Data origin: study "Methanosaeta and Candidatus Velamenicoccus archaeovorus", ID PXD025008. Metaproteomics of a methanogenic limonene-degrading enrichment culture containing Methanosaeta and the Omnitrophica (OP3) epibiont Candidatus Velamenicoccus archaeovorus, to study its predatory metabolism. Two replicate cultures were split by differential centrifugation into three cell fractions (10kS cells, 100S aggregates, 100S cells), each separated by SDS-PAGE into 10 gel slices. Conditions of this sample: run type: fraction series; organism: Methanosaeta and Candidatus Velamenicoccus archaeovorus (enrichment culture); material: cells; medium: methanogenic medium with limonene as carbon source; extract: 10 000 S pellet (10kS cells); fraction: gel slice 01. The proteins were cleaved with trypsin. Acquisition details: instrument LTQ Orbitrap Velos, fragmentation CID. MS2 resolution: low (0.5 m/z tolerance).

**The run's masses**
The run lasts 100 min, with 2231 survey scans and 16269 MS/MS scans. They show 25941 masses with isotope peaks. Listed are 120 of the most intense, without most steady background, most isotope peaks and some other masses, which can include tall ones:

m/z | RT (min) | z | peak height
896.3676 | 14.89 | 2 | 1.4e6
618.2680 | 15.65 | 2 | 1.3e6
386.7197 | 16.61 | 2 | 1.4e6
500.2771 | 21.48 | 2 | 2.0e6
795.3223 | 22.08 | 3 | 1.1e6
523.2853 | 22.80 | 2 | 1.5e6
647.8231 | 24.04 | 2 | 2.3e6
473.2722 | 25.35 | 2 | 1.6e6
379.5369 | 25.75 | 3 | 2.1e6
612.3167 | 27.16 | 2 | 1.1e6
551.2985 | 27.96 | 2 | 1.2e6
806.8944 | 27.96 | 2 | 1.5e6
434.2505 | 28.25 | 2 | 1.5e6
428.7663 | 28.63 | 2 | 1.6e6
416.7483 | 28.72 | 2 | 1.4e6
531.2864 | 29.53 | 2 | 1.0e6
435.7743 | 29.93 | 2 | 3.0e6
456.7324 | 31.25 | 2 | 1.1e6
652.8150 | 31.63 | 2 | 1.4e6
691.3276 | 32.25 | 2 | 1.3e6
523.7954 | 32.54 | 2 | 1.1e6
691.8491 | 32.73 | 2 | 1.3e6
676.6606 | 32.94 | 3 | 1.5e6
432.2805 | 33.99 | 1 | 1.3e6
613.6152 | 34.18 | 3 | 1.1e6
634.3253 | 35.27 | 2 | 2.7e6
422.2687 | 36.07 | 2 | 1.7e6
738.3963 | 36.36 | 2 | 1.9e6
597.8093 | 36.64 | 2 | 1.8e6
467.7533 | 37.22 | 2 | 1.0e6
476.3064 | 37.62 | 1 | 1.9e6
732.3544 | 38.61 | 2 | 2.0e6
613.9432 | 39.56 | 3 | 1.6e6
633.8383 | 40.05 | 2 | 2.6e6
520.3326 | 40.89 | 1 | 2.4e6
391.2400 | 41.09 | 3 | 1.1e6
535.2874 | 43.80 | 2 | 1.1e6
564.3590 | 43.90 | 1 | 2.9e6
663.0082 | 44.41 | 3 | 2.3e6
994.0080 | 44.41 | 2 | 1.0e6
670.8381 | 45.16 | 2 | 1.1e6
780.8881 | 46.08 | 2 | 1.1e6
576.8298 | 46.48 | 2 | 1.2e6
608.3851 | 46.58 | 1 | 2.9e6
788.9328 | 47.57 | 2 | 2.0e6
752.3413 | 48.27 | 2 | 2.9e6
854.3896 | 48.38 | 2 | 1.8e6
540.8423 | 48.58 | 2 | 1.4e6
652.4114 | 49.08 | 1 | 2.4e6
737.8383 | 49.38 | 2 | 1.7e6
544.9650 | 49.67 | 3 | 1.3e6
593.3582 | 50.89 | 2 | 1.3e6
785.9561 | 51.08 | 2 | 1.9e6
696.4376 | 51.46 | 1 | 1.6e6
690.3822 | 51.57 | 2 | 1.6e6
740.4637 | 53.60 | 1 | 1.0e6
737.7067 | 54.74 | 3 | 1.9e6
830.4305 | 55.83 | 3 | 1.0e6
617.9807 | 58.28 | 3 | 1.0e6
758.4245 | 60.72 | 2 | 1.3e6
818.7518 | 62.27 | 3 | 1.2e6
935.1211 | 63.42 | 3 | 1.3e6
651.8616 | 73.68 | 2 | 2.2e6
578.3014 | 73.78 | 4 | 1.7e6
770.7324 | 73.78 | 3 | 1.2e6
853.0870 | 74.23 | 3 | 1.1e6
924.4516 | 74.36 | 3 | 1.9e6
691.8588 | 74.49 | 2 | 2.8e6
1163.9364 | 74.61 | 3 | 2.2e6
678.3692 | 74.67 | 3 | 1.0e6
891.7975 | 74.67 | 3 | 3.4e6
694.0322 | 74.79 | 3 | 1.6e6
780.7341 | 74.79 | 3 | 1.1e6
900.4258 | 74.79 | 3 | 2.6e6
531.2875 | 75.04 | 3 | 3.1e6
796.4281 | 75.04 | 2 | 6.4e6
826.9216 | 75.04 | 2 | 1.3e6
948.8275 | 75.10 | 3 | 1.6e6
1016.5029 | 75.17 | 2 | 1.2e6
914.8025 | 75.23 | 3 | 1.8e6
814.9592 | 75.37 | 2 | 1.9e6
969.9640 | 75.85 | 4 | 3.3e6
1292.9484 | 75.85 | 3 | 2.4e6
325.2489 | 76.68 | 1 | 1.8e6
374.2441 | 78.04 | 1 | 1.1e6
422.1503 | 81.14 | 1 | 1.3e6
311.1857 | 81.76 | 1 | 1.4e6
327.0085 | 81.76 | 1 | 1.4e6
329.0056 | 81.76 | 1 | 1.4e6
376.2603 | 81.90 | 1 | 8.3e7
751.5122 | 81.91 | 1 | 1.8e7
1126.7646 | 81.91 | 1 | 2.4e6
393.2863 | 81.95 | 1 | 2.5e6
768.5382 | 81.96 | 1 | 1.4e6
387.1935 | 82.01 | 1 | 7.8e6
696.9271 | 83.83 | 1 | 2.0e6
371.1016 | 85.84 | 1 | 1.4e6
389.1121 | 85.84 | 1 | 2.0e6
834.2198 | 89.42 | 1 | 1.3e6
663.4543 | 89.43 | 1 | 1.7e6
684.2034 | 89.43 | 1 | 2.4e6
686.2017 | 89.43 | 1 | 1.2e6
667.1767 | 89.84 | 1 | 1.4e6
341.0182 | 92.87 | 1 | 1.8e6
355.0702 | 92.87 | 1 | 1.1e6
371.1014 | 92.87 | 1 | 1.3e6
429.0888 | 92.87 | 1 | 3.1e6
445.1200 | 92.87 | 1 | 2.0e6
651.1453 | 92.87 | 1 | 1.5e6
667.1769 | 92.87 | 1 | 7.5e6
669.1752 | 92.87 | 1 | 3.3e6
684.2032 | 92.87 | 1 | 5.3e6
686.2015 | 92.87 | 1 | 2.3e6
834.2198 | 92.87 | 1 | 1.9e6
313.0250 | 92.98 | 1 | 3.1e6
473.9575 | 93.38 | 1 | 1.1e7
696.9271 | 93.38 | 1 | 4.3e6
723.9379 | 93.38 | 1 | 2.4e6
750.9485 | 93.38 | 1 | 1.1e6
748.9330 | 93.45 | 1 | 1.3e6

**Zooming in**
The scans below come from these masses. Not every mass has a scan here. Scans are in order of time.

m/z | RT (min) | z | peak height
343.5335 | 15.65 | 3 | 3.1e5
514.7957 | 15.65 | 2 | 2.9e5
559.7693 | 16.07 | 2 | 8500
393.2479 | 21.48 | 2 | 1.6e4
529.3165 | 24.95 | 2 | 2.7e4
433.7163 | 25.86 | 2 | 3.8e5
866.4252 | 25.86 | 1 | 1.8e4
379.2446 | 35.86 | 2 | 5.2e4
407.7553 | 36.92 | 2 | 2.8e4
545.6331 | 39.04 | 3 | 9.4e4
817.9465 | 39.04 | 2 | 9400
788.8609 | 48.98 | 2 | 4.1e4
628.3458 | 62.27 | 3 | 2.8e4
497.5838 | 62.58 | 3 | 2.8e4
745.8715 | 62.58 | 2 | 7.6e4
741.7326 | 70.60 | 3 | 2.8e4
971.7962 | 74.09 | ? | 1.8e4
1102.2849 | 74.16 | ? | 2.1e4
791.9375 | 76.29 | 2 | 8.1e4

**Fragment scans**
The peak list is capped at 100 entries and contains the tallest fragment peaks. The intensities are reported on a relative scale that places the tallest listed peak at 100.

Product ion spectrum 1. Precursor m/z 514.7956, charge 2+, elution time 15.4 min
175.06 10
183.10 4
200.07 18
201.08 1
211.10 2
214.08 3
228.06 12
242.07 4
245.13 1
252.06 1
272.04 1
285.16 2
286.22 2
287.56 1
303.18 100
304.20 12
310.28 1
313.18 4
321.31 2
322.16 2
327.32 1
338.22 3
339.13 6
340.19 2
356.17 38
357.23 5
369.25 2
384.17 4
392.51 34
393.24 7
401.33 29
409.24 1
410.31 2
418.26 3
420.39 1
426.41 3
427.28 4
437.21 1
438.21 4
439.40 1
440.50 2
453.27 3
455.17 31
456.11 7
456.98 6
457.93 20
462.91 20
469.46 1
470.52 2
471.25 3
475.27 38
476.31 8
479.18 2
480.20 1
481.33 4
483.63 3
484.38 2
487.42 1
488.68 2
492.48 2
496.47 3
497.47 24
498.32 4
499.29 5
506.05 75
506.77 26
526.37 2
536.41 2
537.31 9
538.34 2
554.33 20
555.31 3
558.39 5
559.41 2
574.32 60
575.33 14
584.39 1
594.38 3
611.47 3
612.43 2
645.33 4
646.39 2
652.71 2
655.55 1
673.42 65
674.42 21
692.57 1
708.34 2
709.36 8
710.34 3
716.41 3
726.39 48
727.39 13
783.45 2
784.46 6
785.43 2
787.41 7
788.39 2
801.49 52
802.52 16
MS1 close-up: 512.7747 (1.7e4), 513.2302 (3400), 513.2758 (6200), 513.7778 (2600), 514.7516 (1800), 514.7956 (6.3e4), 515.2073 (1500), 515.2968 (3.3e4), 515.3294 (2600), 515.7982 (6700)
Proposed peptide: NLQVVGDKR (0.99)
Annotation: 175.06 = y1 | 303.18 = y2 | 418.26 = y3 | 475.27 = y4 | 574.32 = y5 | 673.42 = y6 | 801.49 = y7 | 401.33 = y7²⁺ | 457.93 = y8²⁺ | 228.06 = b2 | 356.17 = b3 | 455.17 = b4 | 554.33 = b5 | 611.47 = b6 | 726.39 = b7 | 286.22 = y2-NH3 | 784.46 = y7-NH3 | 338.22 = b3-H2O | 339.13 = b3-NH3 | 438.21 = b4-NH3 | 537.31 = b5-NH3 | 594.38 = b6-NH3 | 708.34 = b7-H2O | 709.36 = b7-NH3 | 200.07 = a2 | 427.28 = a4 | 506.05 = p-H2O²⁺ | 506.77 = p-NH3²⁺ | 357.23 = b3 isotope | 439.40 = b4-NH3 isotope | 456.11 = b4 isotope | 476.31 = y4 isotope | 538.34 = b5-NH3 isotope | 555.31 = b5 isotope | 575.33 = y5 isotope | 612.43 = b6 isotope | 674.42 = y6 isotope | 710.34 = b7-NH3 isotope | 727.39 = b7 isotope | 785.43 = y7-NH3 isotope | 802.52 = y7 isotope

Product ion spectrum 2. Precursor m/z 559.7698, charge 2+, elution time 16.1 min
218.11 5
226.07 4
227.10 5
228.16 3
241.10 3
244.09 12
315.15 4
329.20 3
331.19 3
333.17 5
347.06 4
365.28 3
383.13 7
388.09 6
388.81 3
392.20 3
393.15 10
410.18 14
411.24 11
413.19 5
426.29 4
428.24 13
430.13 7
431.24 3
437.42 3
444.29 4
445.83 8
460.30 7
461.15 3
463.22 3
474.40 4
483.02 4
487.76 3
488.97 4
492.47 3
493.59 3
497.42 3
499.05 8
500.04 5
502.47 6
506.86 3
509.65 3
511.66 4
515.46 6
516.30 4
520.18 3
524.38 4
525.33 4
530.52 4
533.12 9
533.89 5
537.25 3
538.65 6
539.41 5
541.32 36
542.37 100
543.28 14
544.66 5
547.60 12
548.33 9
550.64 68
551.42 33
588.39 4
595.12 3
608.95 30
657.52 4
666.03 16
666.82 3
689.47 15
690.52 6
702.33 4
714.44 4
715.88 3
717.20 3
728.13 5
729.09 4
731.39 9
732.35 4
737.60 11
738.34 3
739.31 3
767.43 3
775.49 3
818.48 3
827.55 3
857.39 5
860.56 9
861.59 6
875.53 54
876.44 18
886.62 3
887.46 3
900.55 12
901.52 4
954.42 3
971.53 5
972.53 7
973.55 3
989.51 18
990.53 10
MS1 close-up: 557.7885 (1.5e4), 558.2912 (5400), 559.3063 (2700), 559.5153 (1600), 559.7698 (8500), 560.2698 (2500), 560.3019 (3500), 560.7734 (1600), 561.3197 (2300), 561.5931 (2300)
Proposed peptide: DQGETQEALK (0.99)
Annotation: 331.19 = y3 | 460.30 = y4 | 588.39 = y5 | 689.47 = y6 | 818.48 = y7 | 410.18 = y7²⁺ | 875.53 = y8 | 244.09 = b2 | 430.13 = b4 | 972.53 = b9 | 226.07 = b2-H2O | 227.10 = b2-NH3 | 413.19 = b4-NH3 | 550.64 = p-H2O²⁺ | 431.24 = b4 isotope | 461.15 = y4 isotope | 690.52 = y6 isotope | 876.44 = y8 isotope | 973.55 = b9 isotope

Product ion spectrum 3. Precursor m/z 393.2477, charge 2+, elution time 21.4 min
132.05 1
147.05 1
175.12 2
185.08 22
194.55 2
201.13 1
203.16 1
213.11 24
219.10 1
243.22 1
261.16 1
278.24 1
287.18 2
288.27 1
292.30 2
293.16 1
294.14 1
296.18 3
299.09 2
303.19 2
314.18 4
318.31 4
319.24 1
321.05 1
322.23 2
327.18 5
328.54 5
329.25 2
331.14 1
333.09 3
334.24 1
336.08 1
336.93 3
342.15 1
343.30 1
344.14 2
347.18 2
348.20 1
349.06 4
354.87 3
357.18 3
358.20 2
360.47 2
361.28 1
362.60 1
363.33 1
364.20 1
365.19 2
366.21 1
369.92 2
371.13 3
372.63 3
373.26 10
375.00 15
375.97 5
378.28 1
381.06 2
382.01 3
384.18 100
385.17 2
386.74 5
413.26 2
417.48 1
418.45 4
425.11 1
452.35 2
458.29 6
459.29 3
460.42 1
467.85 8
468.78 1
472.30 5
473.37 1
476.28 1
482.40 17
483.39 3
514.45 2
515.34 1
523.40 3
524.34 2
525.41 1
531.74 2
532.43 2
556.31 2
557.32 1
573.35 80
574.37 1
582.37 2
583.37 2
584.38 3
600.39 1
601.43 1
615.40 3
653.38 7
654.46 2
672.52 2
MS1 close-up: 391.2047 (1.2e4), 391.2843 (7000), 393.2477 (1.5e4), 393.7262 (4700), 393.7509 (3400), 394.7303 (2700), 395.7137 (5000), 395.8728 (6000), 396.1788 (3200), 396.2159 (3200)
Proposed peptide: IVTVPTR (0.55); none of these (0.45)
Annotation: 175.12 = y1 | 373.26 = y3 | 472.30 = y4 | 573.35 = y5 | 213.11 = b2 | 314.18 = b3 | 413.26 = b4 | 296.18 = b3-H2O | 185.08 = a2 | 482.40 = a5 | 583.37 = a6 | 384.18 = p-H2O²⁺ | 473.37 = y4 isotope | 574.37 = y5 isotope

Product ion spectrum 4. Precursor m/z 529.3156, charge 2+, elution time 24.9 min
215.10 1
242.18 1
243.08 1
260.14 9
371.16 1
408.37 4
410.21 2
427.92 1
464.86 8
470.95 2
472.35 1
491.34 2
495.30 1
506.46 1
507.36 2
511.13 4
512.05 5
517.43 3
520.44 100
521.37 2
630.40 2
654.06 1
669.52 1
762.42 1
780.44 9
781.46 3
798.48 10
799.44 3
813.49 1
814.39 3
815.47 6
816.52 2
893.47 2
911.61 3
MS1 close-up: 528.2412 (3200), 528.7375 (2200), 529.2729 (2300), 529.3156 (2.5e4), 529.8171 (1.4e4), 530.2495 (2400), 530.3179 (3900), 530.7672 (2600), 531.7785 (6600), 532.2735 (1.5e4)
Proposed peptide: ELGQIKEIK (0.95)
Annotation: 260.14 = y2 | 517.43 = y4 | 630.40 = y5 | 815.47 = y7 | 408.37 = y7²⁺ | 464.86 = y8²⁺ | 410.21 = b4-H2O | 780.44 = b7-H2O | 893.47 = b8-H2O | 798.48 = b7 or y7-NH3 | 520.44 = p-H2O²⁺ | 816.52 = y7 isotope

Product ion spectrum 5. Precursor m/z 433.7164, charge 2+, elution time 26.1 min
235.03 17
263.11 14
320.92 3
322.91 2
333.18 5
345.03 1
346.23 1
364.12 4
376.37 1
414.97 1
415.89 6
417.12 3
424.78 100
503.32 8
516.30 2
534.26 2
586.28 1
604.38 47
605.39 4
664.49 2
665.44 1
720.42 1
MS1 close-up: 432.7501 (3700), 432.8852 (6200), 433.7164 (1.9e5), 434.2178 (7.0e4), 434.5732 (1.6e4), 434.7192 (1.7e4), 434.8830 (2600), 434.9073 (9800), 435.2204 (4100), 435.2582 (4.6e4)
Proposed peptide: DFTAVGEK (0.95)
Annotation: 333.18 = y3 | 503.32 = y5 | 604.38 = y6 | 263.11 = b2 | 364.12 = b3 | 534.26 = b5 | 586.28 = y6-H2O | 235.03 = a2 | 424.78 = p-H2O²⁺ | 605.39 = y6 isotope

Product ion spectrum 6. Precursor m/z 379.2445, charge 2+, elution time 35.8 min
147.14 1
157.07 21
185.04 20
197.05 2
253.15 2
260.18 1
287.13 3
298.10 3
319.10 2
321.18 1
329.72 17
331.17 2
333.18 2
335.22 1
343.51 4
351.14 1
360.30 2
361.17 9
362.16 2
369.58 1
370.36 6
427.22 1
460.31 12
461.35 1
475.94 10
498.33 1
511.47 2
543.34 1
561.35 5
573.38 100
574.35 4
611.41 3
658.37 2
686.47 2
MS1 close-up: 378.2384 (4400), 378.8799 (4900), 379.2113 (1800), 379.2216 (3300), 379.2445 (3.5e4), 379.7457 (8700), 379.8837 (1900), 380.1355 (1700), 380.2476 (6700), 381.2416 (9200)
Proposed peptide: ALIEALK (0.90)
Annotation: 147.14 = y1 | 260.18 = y2 | 460.31 = y4 | 573.38 = y5 | 287.13 = y5²⁺ | 686.47 = y6 | 185.04 = b2 | 298.10 = b3 | 498.33 = b5 | 611.41 = b6 | 157.07 = a2 | 370.36 = p-H2O²⁺ | 461.35 = y4 isotope | 574.35 = y5 isotope

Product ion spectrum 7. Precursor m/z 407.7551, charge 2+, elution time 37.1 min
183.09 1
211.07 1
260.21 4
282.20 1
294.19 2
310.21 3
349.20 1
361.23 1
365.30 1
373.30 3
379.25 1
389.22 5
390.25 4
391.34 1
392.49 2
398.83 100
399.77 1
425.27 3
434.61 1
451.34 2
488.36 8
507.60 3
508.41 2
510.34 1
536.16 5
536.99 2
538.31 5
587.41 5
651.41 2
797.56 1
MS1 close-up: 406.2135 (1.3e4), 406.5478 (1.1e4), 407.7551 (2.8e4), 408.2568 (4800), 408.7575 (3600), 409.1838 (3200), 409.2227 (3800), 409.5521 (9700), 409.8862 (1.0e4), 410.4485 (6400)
Proposed peptide: QVVDILK (0.85); none of these (0.15)
Annotation: 260.21 = y2 | 373.30 = y3 | 488.36 = y4 | 587.41 = y5 | 310.21 = b3-NH3 | 425.27 = b4-NH3 | 538.31 = b5-NH3 | 651.41 = b6-NH3 | 398.83 = p-H2O²⁺

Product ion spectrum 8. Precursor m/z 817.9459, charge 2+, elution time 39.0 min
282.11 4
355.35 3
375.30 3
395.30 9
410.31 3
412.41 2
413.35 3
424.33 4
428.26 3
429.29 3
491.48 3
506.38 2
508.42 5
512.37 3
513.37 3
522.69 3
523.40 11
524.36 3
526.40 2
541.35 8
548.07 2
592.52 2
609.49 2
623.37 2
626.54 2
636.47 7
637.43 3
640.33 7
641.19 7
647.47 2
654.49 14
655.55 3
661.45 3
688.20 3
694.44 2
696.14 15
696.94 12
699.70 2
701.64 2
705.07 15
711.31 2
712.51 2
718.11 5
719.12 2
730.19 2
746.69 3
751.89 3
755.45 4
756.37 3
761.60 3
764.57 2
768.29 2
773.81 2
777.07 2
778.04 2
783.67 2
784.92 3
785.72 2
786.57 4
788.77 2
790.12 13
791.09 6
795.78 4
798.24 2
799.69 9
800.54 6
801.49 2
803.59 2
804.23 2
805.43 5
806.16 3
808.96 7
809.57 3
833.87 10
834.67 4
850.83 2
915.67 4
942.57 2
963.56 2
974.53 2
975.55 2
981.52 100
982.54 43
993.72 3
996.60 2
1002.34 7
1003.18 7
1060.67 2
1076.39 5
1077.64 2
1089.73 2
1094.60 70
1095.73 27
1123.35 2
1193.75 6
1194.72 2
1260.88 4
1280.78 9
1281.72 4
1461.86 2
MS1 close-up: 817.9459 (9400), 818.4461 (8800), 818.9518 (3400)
Proposed peptide: LIQSVLPEDQHSLR (0.99)
Annotation: 375.30 = y3 | 512.37 = y4 | 640.33 = y5 | 755.45 = y6 | 981.52 = y8 | 1094.60 = y9 | 1193.75 = y10 | 1280.78 = y11 | 705.07 = y12²⁺ | 355.35 = b3 | 541.35 = b5 | 654.49 = b6 | 963.56 = y8-H2O | 696.14 = y12-H2O²⁺ | 424.33 = b4-H2O | 523.40 = b5-H2O | 636.47 = b6-H2O | 513.37 = a5 | 808.96 = p-H2O²⁺ | 655.55 = b6 isotope | 756.37 = y6 isotope | 982.54 = y8 isotope | 1095.73 = y9 isotope | 1194.72 = y10 isotope | 1281.72 = y11 isotope

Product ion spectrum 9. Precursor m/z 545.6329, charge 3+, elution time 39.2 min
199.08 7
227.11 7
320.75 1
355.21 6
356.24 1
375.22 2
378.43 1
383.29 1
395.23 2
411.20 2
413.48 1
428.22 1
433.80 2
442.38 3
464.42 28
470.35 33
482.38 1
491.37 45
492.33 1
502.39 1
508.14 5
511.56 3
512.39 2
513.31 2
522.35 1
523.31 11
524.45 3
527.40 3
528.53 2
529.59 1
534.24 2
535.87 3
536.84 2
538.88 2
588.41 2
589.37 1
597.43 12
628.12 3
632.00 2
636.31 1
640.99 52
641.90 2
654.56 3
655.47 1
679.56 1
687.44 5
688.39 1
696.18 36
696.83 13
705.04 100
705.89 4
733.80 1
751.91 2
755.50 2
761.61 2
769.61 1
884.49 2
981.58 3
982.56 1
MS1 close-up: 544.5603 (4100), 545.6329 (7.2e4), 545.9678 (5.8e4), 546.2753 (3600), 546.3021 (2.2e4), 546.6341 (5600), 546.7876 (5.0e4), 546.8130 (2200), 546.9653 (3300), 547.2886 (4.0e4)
Same neutral mass as scan 8, at another charge and at about the same time. Recurring here: that scan's b3, b6, y8 and y12²⁺.
Proposed peptide: LIQSVLPEDQHSLR (0.99)
Annotation: 884.49 = y7 | 981.58 = y8 | 491.37 = y8²⁺ | 597.43 = y10²⁺ | 640.99 = y11²⁺ | 705.04 = y12²⁺ | 470.35 = y12³⁺ | 761.61 = y13²⁺ | 508.14 = y13³⁺ | 227.11 = b2 | 355.21 = b3 | 442.38 = b4 | 654.56 = b6 | 433.80 = y7-H2O²⁺ | 588.41 = y10-H2O²⁺ | 632.00 = y11-H2O²⁺ | 696.18 = y12-H2O²⁺ | 696.83 = y12-NH3²⁺ | 464.42 = y12-H2O³⁺ | 523.31 = b5-H2O | 356.24 = b3 isotope | 655.47 = b6 isotope | 982.56 = y8 isotope

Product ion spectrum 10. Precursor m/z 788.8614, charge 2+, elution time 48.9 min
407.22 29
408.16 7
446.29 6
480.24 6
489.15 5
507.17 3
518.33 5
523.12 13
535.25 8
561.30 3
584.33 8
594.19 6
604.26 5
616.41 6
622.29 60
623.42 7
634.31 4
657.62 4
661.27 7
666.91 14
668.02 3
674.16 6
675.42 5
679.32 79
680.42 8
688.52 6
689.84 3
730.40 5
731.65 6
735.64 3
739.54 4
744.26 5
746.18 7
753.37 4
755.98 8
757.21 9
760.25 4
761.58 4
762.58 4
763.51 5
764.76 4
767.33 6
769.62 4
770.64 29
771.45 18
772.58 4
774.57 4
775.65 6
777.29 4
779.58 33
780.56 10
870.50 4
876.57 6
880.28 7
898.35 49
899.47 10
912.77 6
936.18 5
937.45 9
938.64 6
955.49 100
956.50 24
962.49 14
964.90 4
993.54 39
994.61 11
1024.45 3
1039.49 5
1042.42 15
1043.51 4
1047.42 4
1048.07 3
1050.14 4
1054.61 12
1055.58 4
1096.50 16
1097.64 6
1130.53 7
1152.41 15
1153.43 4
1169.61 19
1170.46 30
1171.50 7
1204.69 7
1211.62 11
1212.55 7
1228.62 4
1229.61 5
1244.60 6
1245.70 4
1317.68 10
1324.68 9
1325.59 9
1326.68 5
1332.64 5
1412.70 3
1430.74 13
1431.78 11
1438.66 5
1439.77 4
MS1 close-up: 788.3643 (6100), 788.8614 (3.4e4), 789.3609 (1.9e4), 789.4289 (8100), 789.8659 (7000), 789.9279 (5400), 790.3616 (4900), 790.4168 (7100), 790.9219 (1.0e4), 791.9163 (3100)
Proposed peptide: DEYDVYLGSQPYK (0.99)
Annotation: 407.22 = y3 | 535.25 = y4 | 622.29 = y5 | 679.32 = y6 | 955.49 = y8 | 1054.61 = y9 | 1169.61 = y10 | 1332.64 = y11 | 666.91 = y11²⁺ | 408.16 = b3 | 523.12 = b4 | 898.35 = b7 | 1042.42 = b9 | 1170.46 = b10 | 1430.74 = b12 | 518.33 = y4-NH3 | 661.27 = y6-H2O | 767.33 = b6-H2O | 880.28 = b7-H2O | 1024.45 = b9-H2O | 1152.41 = b10-H2O | 594.19 = a5 | 937.45 = y8-H2O or b8-H2O | 779.58 = p-H2O²⁺ | 623.42 = y5 isotope | 680.42 = y6 isotope | 899.47 = b7 isotope | 956.50 = y8 isotope | 1043.51 = b9 isotope | 1055.58 = y9 isotope | 1171.50 = b10 isotope | 1431.78 = b12 isotope

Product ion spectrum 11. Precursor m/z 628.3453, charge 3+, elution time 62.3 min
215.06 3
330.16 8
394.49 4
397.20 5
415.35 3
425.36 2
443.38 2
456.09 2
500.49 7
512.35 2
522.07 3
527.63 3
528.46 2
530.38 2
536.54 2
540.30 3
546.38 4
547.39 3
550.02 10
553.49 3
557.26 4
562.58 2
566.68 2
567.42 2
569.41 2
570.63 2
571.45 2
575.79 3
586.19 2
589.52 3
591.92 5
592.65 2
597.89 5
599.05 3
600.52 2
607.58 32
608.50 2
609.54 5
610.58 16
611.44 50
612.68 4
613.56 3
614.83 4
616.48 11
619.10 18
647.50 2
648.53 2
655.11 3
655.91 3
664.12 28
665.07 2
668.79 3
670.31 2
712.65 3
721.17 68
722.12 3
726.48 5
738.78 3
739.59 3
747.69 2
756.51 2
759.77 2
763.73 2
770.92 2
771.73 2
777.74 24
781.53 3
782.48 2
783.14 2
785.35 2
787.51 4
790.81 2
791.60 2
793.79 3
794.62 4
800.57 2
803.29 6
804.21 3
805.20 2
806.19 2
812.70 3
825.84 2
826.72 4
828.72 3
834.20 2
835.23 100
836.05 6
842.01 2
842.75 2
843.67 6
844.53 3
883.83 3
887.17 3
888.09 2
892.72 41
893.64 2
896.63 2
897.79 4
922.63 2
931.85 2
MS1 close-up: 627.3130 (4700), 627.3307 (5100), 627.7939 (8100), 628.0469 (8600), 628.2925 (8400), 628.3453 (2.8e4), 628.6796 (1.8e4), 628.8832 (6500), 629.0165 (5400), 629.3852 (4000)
Proposed peptide: VDDLNLDVNNIRLEIK (0.99)
Annotation: 550.02 = y9²⁺ | 607.58 = y10²⁺ | 664.12 = y11²⁺ | 721.17 = y12²⁺ | 777.74 = y13²⁺ | 835.23 = y14²⁺ | 892.72 = y15²⁺ | 215.06 = b2 | 330.16 = b3 | 670.31 = b6 | 785.35 = b7

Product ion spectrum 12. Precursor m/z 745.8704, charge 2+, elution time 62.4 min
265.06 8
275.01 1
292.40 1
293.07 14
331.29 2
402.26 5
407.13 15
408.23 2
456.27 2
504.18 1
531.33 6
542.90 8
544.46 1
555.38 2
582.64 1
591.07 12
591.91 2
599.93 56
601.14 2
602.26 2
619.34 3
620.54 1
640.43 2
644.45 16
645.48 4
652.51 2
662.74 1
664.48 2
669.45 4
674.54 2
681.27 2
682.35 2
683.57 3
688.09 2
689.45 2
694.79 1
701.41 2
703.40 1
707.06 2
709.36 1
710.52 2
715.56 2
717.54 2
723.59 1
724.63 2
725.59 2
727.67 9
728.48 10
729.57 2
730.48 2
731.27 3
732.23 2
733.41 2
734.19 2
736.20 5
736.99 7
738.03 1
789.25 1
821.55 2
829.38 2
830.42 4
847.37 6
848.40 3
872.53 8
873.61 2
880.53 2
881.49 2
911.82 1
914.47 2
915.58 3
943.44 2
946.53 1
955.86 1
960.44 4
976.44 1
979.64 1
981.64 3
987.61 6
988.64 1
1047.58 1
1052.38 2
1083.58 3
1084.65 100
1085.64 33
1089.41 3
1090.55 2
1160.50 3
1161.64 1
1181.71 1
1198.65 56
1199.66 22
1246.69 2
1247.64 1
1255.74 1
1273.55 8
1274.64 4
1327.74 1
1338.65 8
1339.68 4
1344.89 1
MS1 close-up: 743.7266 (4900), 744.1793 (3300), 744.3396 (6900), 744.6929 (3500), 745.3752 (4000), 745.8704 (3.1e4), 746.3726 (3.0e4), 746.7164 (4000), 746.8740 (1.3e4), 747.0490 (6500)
Proposed peptide: YENPDEVLEAIAK (0.99)
Annotation: 331.29 = y3 | 402.26 = y4 | 531.33 = y5 | 644.45 = y6 | 872.53 = y8 | 987.61 = y9 | 1084.65 = y10 | 542.90 = y10²⁺ | 1198.65 = y11 | 599.93 = y11²⁺ | 664.48 = y12²⁺ | 293.07 = b2 | 407.13 = b3 | 619.34 = b5 | 847.37 = b7 | 960.44 = b8 | 1089.41 = b9 | 1160.50 = b10 | 1273.55 = b11 | 591.07 = y11-H2O²⁺ | 602.26 = b5-NH3 | 731.27 = b6-NH3 | 830.42 = b7-NH3 | 265.06 = a2 | 736.99 = p-H2O²⁺ | 408.23 = b3 isotope | 645.48 = y6 isotope | 732.23 = b6-NH3 isotope | 848.40 = b7 isotope | 873.61 = y8 isotope | 988.64 = y9 isotope | 1085.64 = y10 isotope | 1090.55 = b9 isotope | 1161.64 = b10 isotope | 1199.66 = y11 isotope | 1274.64 = b11 isotope

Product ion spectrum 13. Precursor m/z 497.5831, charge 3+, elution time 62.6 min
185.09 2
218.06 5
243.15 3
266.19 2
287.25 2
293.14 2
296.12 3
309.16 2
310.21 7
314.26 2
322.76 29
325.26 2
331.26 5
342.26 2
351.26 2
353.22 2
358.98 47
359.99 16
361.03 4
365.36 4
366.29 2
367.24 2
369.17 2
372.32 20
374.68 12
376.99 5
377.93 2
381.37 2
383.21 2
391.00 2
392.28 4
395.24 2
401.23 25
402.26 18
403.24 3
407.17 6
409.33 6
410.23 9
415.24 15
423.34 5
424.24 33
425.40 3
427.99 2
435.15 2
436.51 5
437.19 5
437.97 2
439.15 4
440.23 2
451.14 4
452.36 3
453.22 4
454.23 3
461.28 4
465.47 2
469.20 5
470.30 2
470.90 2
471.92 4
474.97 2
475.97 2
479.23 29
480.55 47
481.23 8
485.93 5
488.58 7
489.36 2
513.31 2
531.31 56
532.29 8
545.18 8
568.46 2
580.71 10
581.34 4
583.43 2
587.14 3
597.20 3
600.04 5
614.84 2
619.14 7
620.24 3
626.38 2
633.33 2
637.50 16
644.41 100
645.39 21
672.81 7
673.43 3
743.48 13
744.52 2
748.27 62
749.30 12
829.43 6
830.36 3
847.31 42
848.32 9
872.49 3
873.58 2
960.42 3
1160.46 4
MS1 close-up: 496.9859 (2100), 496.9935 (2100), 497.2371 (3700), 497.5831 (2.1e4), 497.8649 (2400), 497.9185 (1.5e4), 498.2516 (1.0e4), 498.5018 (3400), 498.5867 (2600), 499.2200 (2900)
Same neutral mass as scan 12, at another charge and at about the same time. Recurring here: that scan's b8, b10, y3, y4, y5, y6, y8 and y11²⁺.
Proposed peptide: YENPDEVLEAIAK (0.99)
Annotation: 218.06 = y2 | 331.26 = y3 | 402.26 = y4 | 531.31 = y5 | 644.41 = y6 | 322.76 = y6²⁺ | 743.48 = y7 | 372.32 = y7²⁺ | 872.49 = y8 | 600.04 = y11²⁺ | 407.17 = b3 | 619.14 = b5 | 748.27 = b6 | 374.68 = b6²⁺ | 847.31 = b7 | 424.24 = b7²⁺ | 960.42 = b8 | 480.55 = b8²⁺ | 545.18 = b9²⁺ | 1160.46 = b10 | 580.71 = b10²⁺ | 637.50 = b11²⁺ | 672.81 = b12²⁺ | 513.31 = y5-H2O | 415.24 = b7-H2O²⁺ | 403.24 = y4 isotope | 532.29 = y5 isotope | 620.24 = b5 isotope | 645.39 = y6 isotope | 744.52 = y7 isotope | 749.30 = b6 isotope | 848.32 = b7 isotope | 873.58 = y8 isotope

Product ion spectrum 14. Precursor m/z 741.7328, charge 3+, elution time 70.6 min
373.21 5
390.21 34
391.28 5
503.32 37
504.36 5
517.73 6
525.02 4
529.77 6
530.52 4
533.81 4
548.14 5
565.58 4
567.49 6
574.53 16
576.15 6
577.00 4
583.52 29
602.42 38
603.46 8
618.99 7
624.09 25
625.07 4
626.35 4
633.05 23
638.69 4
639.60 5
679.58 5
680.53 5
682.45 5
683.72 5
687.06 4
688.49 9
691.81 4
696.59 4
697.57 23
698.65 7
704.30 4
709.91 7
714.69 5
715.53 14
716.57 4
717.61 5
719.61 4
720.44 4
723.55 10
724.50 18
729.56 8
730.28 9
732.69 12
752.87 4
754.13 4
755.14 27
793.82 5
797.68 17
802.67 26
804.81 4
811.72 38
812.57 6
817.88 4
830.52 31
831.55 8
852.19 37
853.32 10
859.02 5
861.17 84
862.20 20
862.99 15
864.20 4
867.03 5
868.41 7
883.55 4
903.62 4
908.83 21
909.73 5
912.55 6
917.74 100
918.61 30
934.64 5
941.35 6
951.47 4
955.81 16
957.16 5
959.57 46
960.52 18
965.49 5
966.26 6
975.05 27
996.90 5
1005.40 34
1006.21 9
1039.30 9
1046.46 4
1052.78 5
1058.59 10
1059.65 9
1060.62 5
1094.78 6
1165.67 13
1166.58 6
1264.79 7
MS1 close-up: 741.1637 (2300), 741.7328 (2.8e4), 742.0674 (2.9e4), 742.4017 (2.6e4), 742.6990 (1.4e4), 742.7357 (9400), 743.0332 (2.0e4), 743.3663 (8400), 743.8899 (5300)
Proposed peptide: LTVSVTHINEAVEDIVLNEK (0.99)
Annotation: 390.21 = y3 | 503.32 = y4 | 602.42 = y5 | 715.53 = y6 | 830.52 = y7 | 959.57 = y8 | 1058.59 = y9 | 955.81 = y17²⁺ | 1005.40 = y18²⁺ | 1094.78 = b10 | 1165.67 = b11 | 583.52 = b11²⁺ | 1264.79 = b12 | 633.05 = b12²⁺ | 697.57 = b13²⁺ | 755.14 = b14²⁺ | 861.17 = b16²⁺ | 917.74 = b17²⁺ | 1039.30 = b19²⁺ | 574.53 = b11-H2O²⁺ | 624.09 = b12-H2O²⁺ | 688.49 = b13-H2O²⁺ | 802.67 = b15-H2O²⁺ | 852.19 = b16-H2O²⁺ | 811.72 = b15²⁺ or y14²⁺ | 391.28 = y3 isotope | 504.36 = y4 isotope | 603.46 = y5 isotope | 716.57 = y6 isotope | 831.55 = y7 isotope | 960.52 = y8 isotope | 1166.58 = b11 isotope

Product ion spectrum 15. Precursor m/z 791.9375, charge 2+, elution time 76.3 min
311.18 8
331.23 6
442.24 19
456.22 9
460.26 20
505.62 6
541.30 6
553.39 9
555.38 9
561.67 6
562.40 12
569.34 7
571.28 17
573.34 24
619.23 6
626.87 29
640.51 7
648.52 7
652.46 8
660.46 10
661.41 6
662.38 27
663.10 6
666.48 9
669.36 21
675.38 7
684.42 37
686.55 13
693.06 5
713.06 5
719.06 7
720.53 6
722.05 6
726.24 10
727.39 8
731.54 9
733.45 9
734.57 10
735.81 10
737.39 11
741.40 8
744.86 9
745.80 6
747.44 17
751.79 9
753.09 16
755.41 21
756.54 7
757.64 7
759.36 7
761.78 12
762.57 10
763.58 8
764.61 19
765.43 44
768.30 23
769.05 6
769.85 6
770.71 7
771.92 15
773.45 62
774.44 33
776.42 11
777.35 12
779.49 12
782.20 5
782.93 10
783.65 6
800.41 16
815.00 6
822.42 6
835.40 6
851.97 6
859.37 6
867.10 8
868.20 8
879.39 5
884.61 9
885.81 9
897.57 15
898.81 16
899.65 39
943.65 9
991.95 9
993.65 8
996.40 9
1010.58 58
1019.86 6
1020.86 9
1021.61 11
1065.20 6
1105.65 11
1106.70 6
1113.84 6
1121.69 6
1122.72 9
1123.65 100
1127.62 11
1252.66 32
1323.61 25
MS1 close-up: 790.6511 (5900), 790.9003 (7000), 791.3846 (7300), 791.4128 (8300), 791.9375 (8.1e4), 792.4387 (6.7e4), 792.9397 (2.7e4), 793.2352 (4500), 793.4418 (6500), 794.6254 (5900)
Proposed peptide: PASTVDIVNLIEAQL (0.99)
Annotation: 331.23 = y3 | 460.26 = y4 | 573.34 = y5 | 686.55 = y6 | 800.41 = y7 | 899.65 = y8 | 1127.62 = y10 | 456.22 = b5 | 571.28 = b6 | 684.42 = b7 | 897.57 = b9 | 1010.58 = b10 | 1123.65 = b11 | 1252.66 = b12 | 1323.61 = b13 | 442.24 = y4-H2O | 555.38 = y5-H2O | 669.36 = y6-NH3 | 765.43 = b8-H2O | 879.39 = b9-H2O | 993.65 = b10-NH3 | 1105.65 = b11-H2O | 755.41 = a8 | 782.93 = p-H2O²⁺

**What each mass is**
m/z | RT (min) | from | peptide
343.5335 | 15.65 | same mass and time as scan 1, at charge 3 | NLQVVGDKR
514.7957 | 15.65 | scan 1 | NLQVVGDKR
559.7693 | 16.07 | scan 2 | DQGETQEALK
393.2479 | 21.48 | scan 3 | IVTVPTR (uncertain)
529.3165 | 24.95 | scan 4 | ELGQIKEIK
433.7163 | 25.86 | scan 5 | DFTAVGEK
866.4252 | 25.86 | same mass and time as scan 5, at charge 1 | DFTAVGEK
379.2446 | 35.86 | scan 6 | ALIEALK
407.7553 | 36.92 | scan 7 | QVVDILK
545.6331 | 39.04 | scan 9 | LIQSVLPEDQHSLR
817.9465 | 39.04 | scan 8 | LIQSVLPEDQHSLR
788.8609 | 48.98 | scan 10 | DEYDVYLGSQPYK
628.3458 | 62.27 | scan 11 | VDDLNLDVNNIRLEIK
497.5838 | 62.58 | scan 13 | YENPDEVLEAIAK
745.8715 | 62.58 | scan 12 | YENPDEVLEAIAK
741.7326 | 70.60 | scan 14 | LTVSVTHINEAVEDIVLNEK
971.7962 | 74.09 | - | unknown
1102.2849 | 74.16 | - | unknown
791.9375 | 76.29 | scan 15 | PASTVDIVNLIEAQL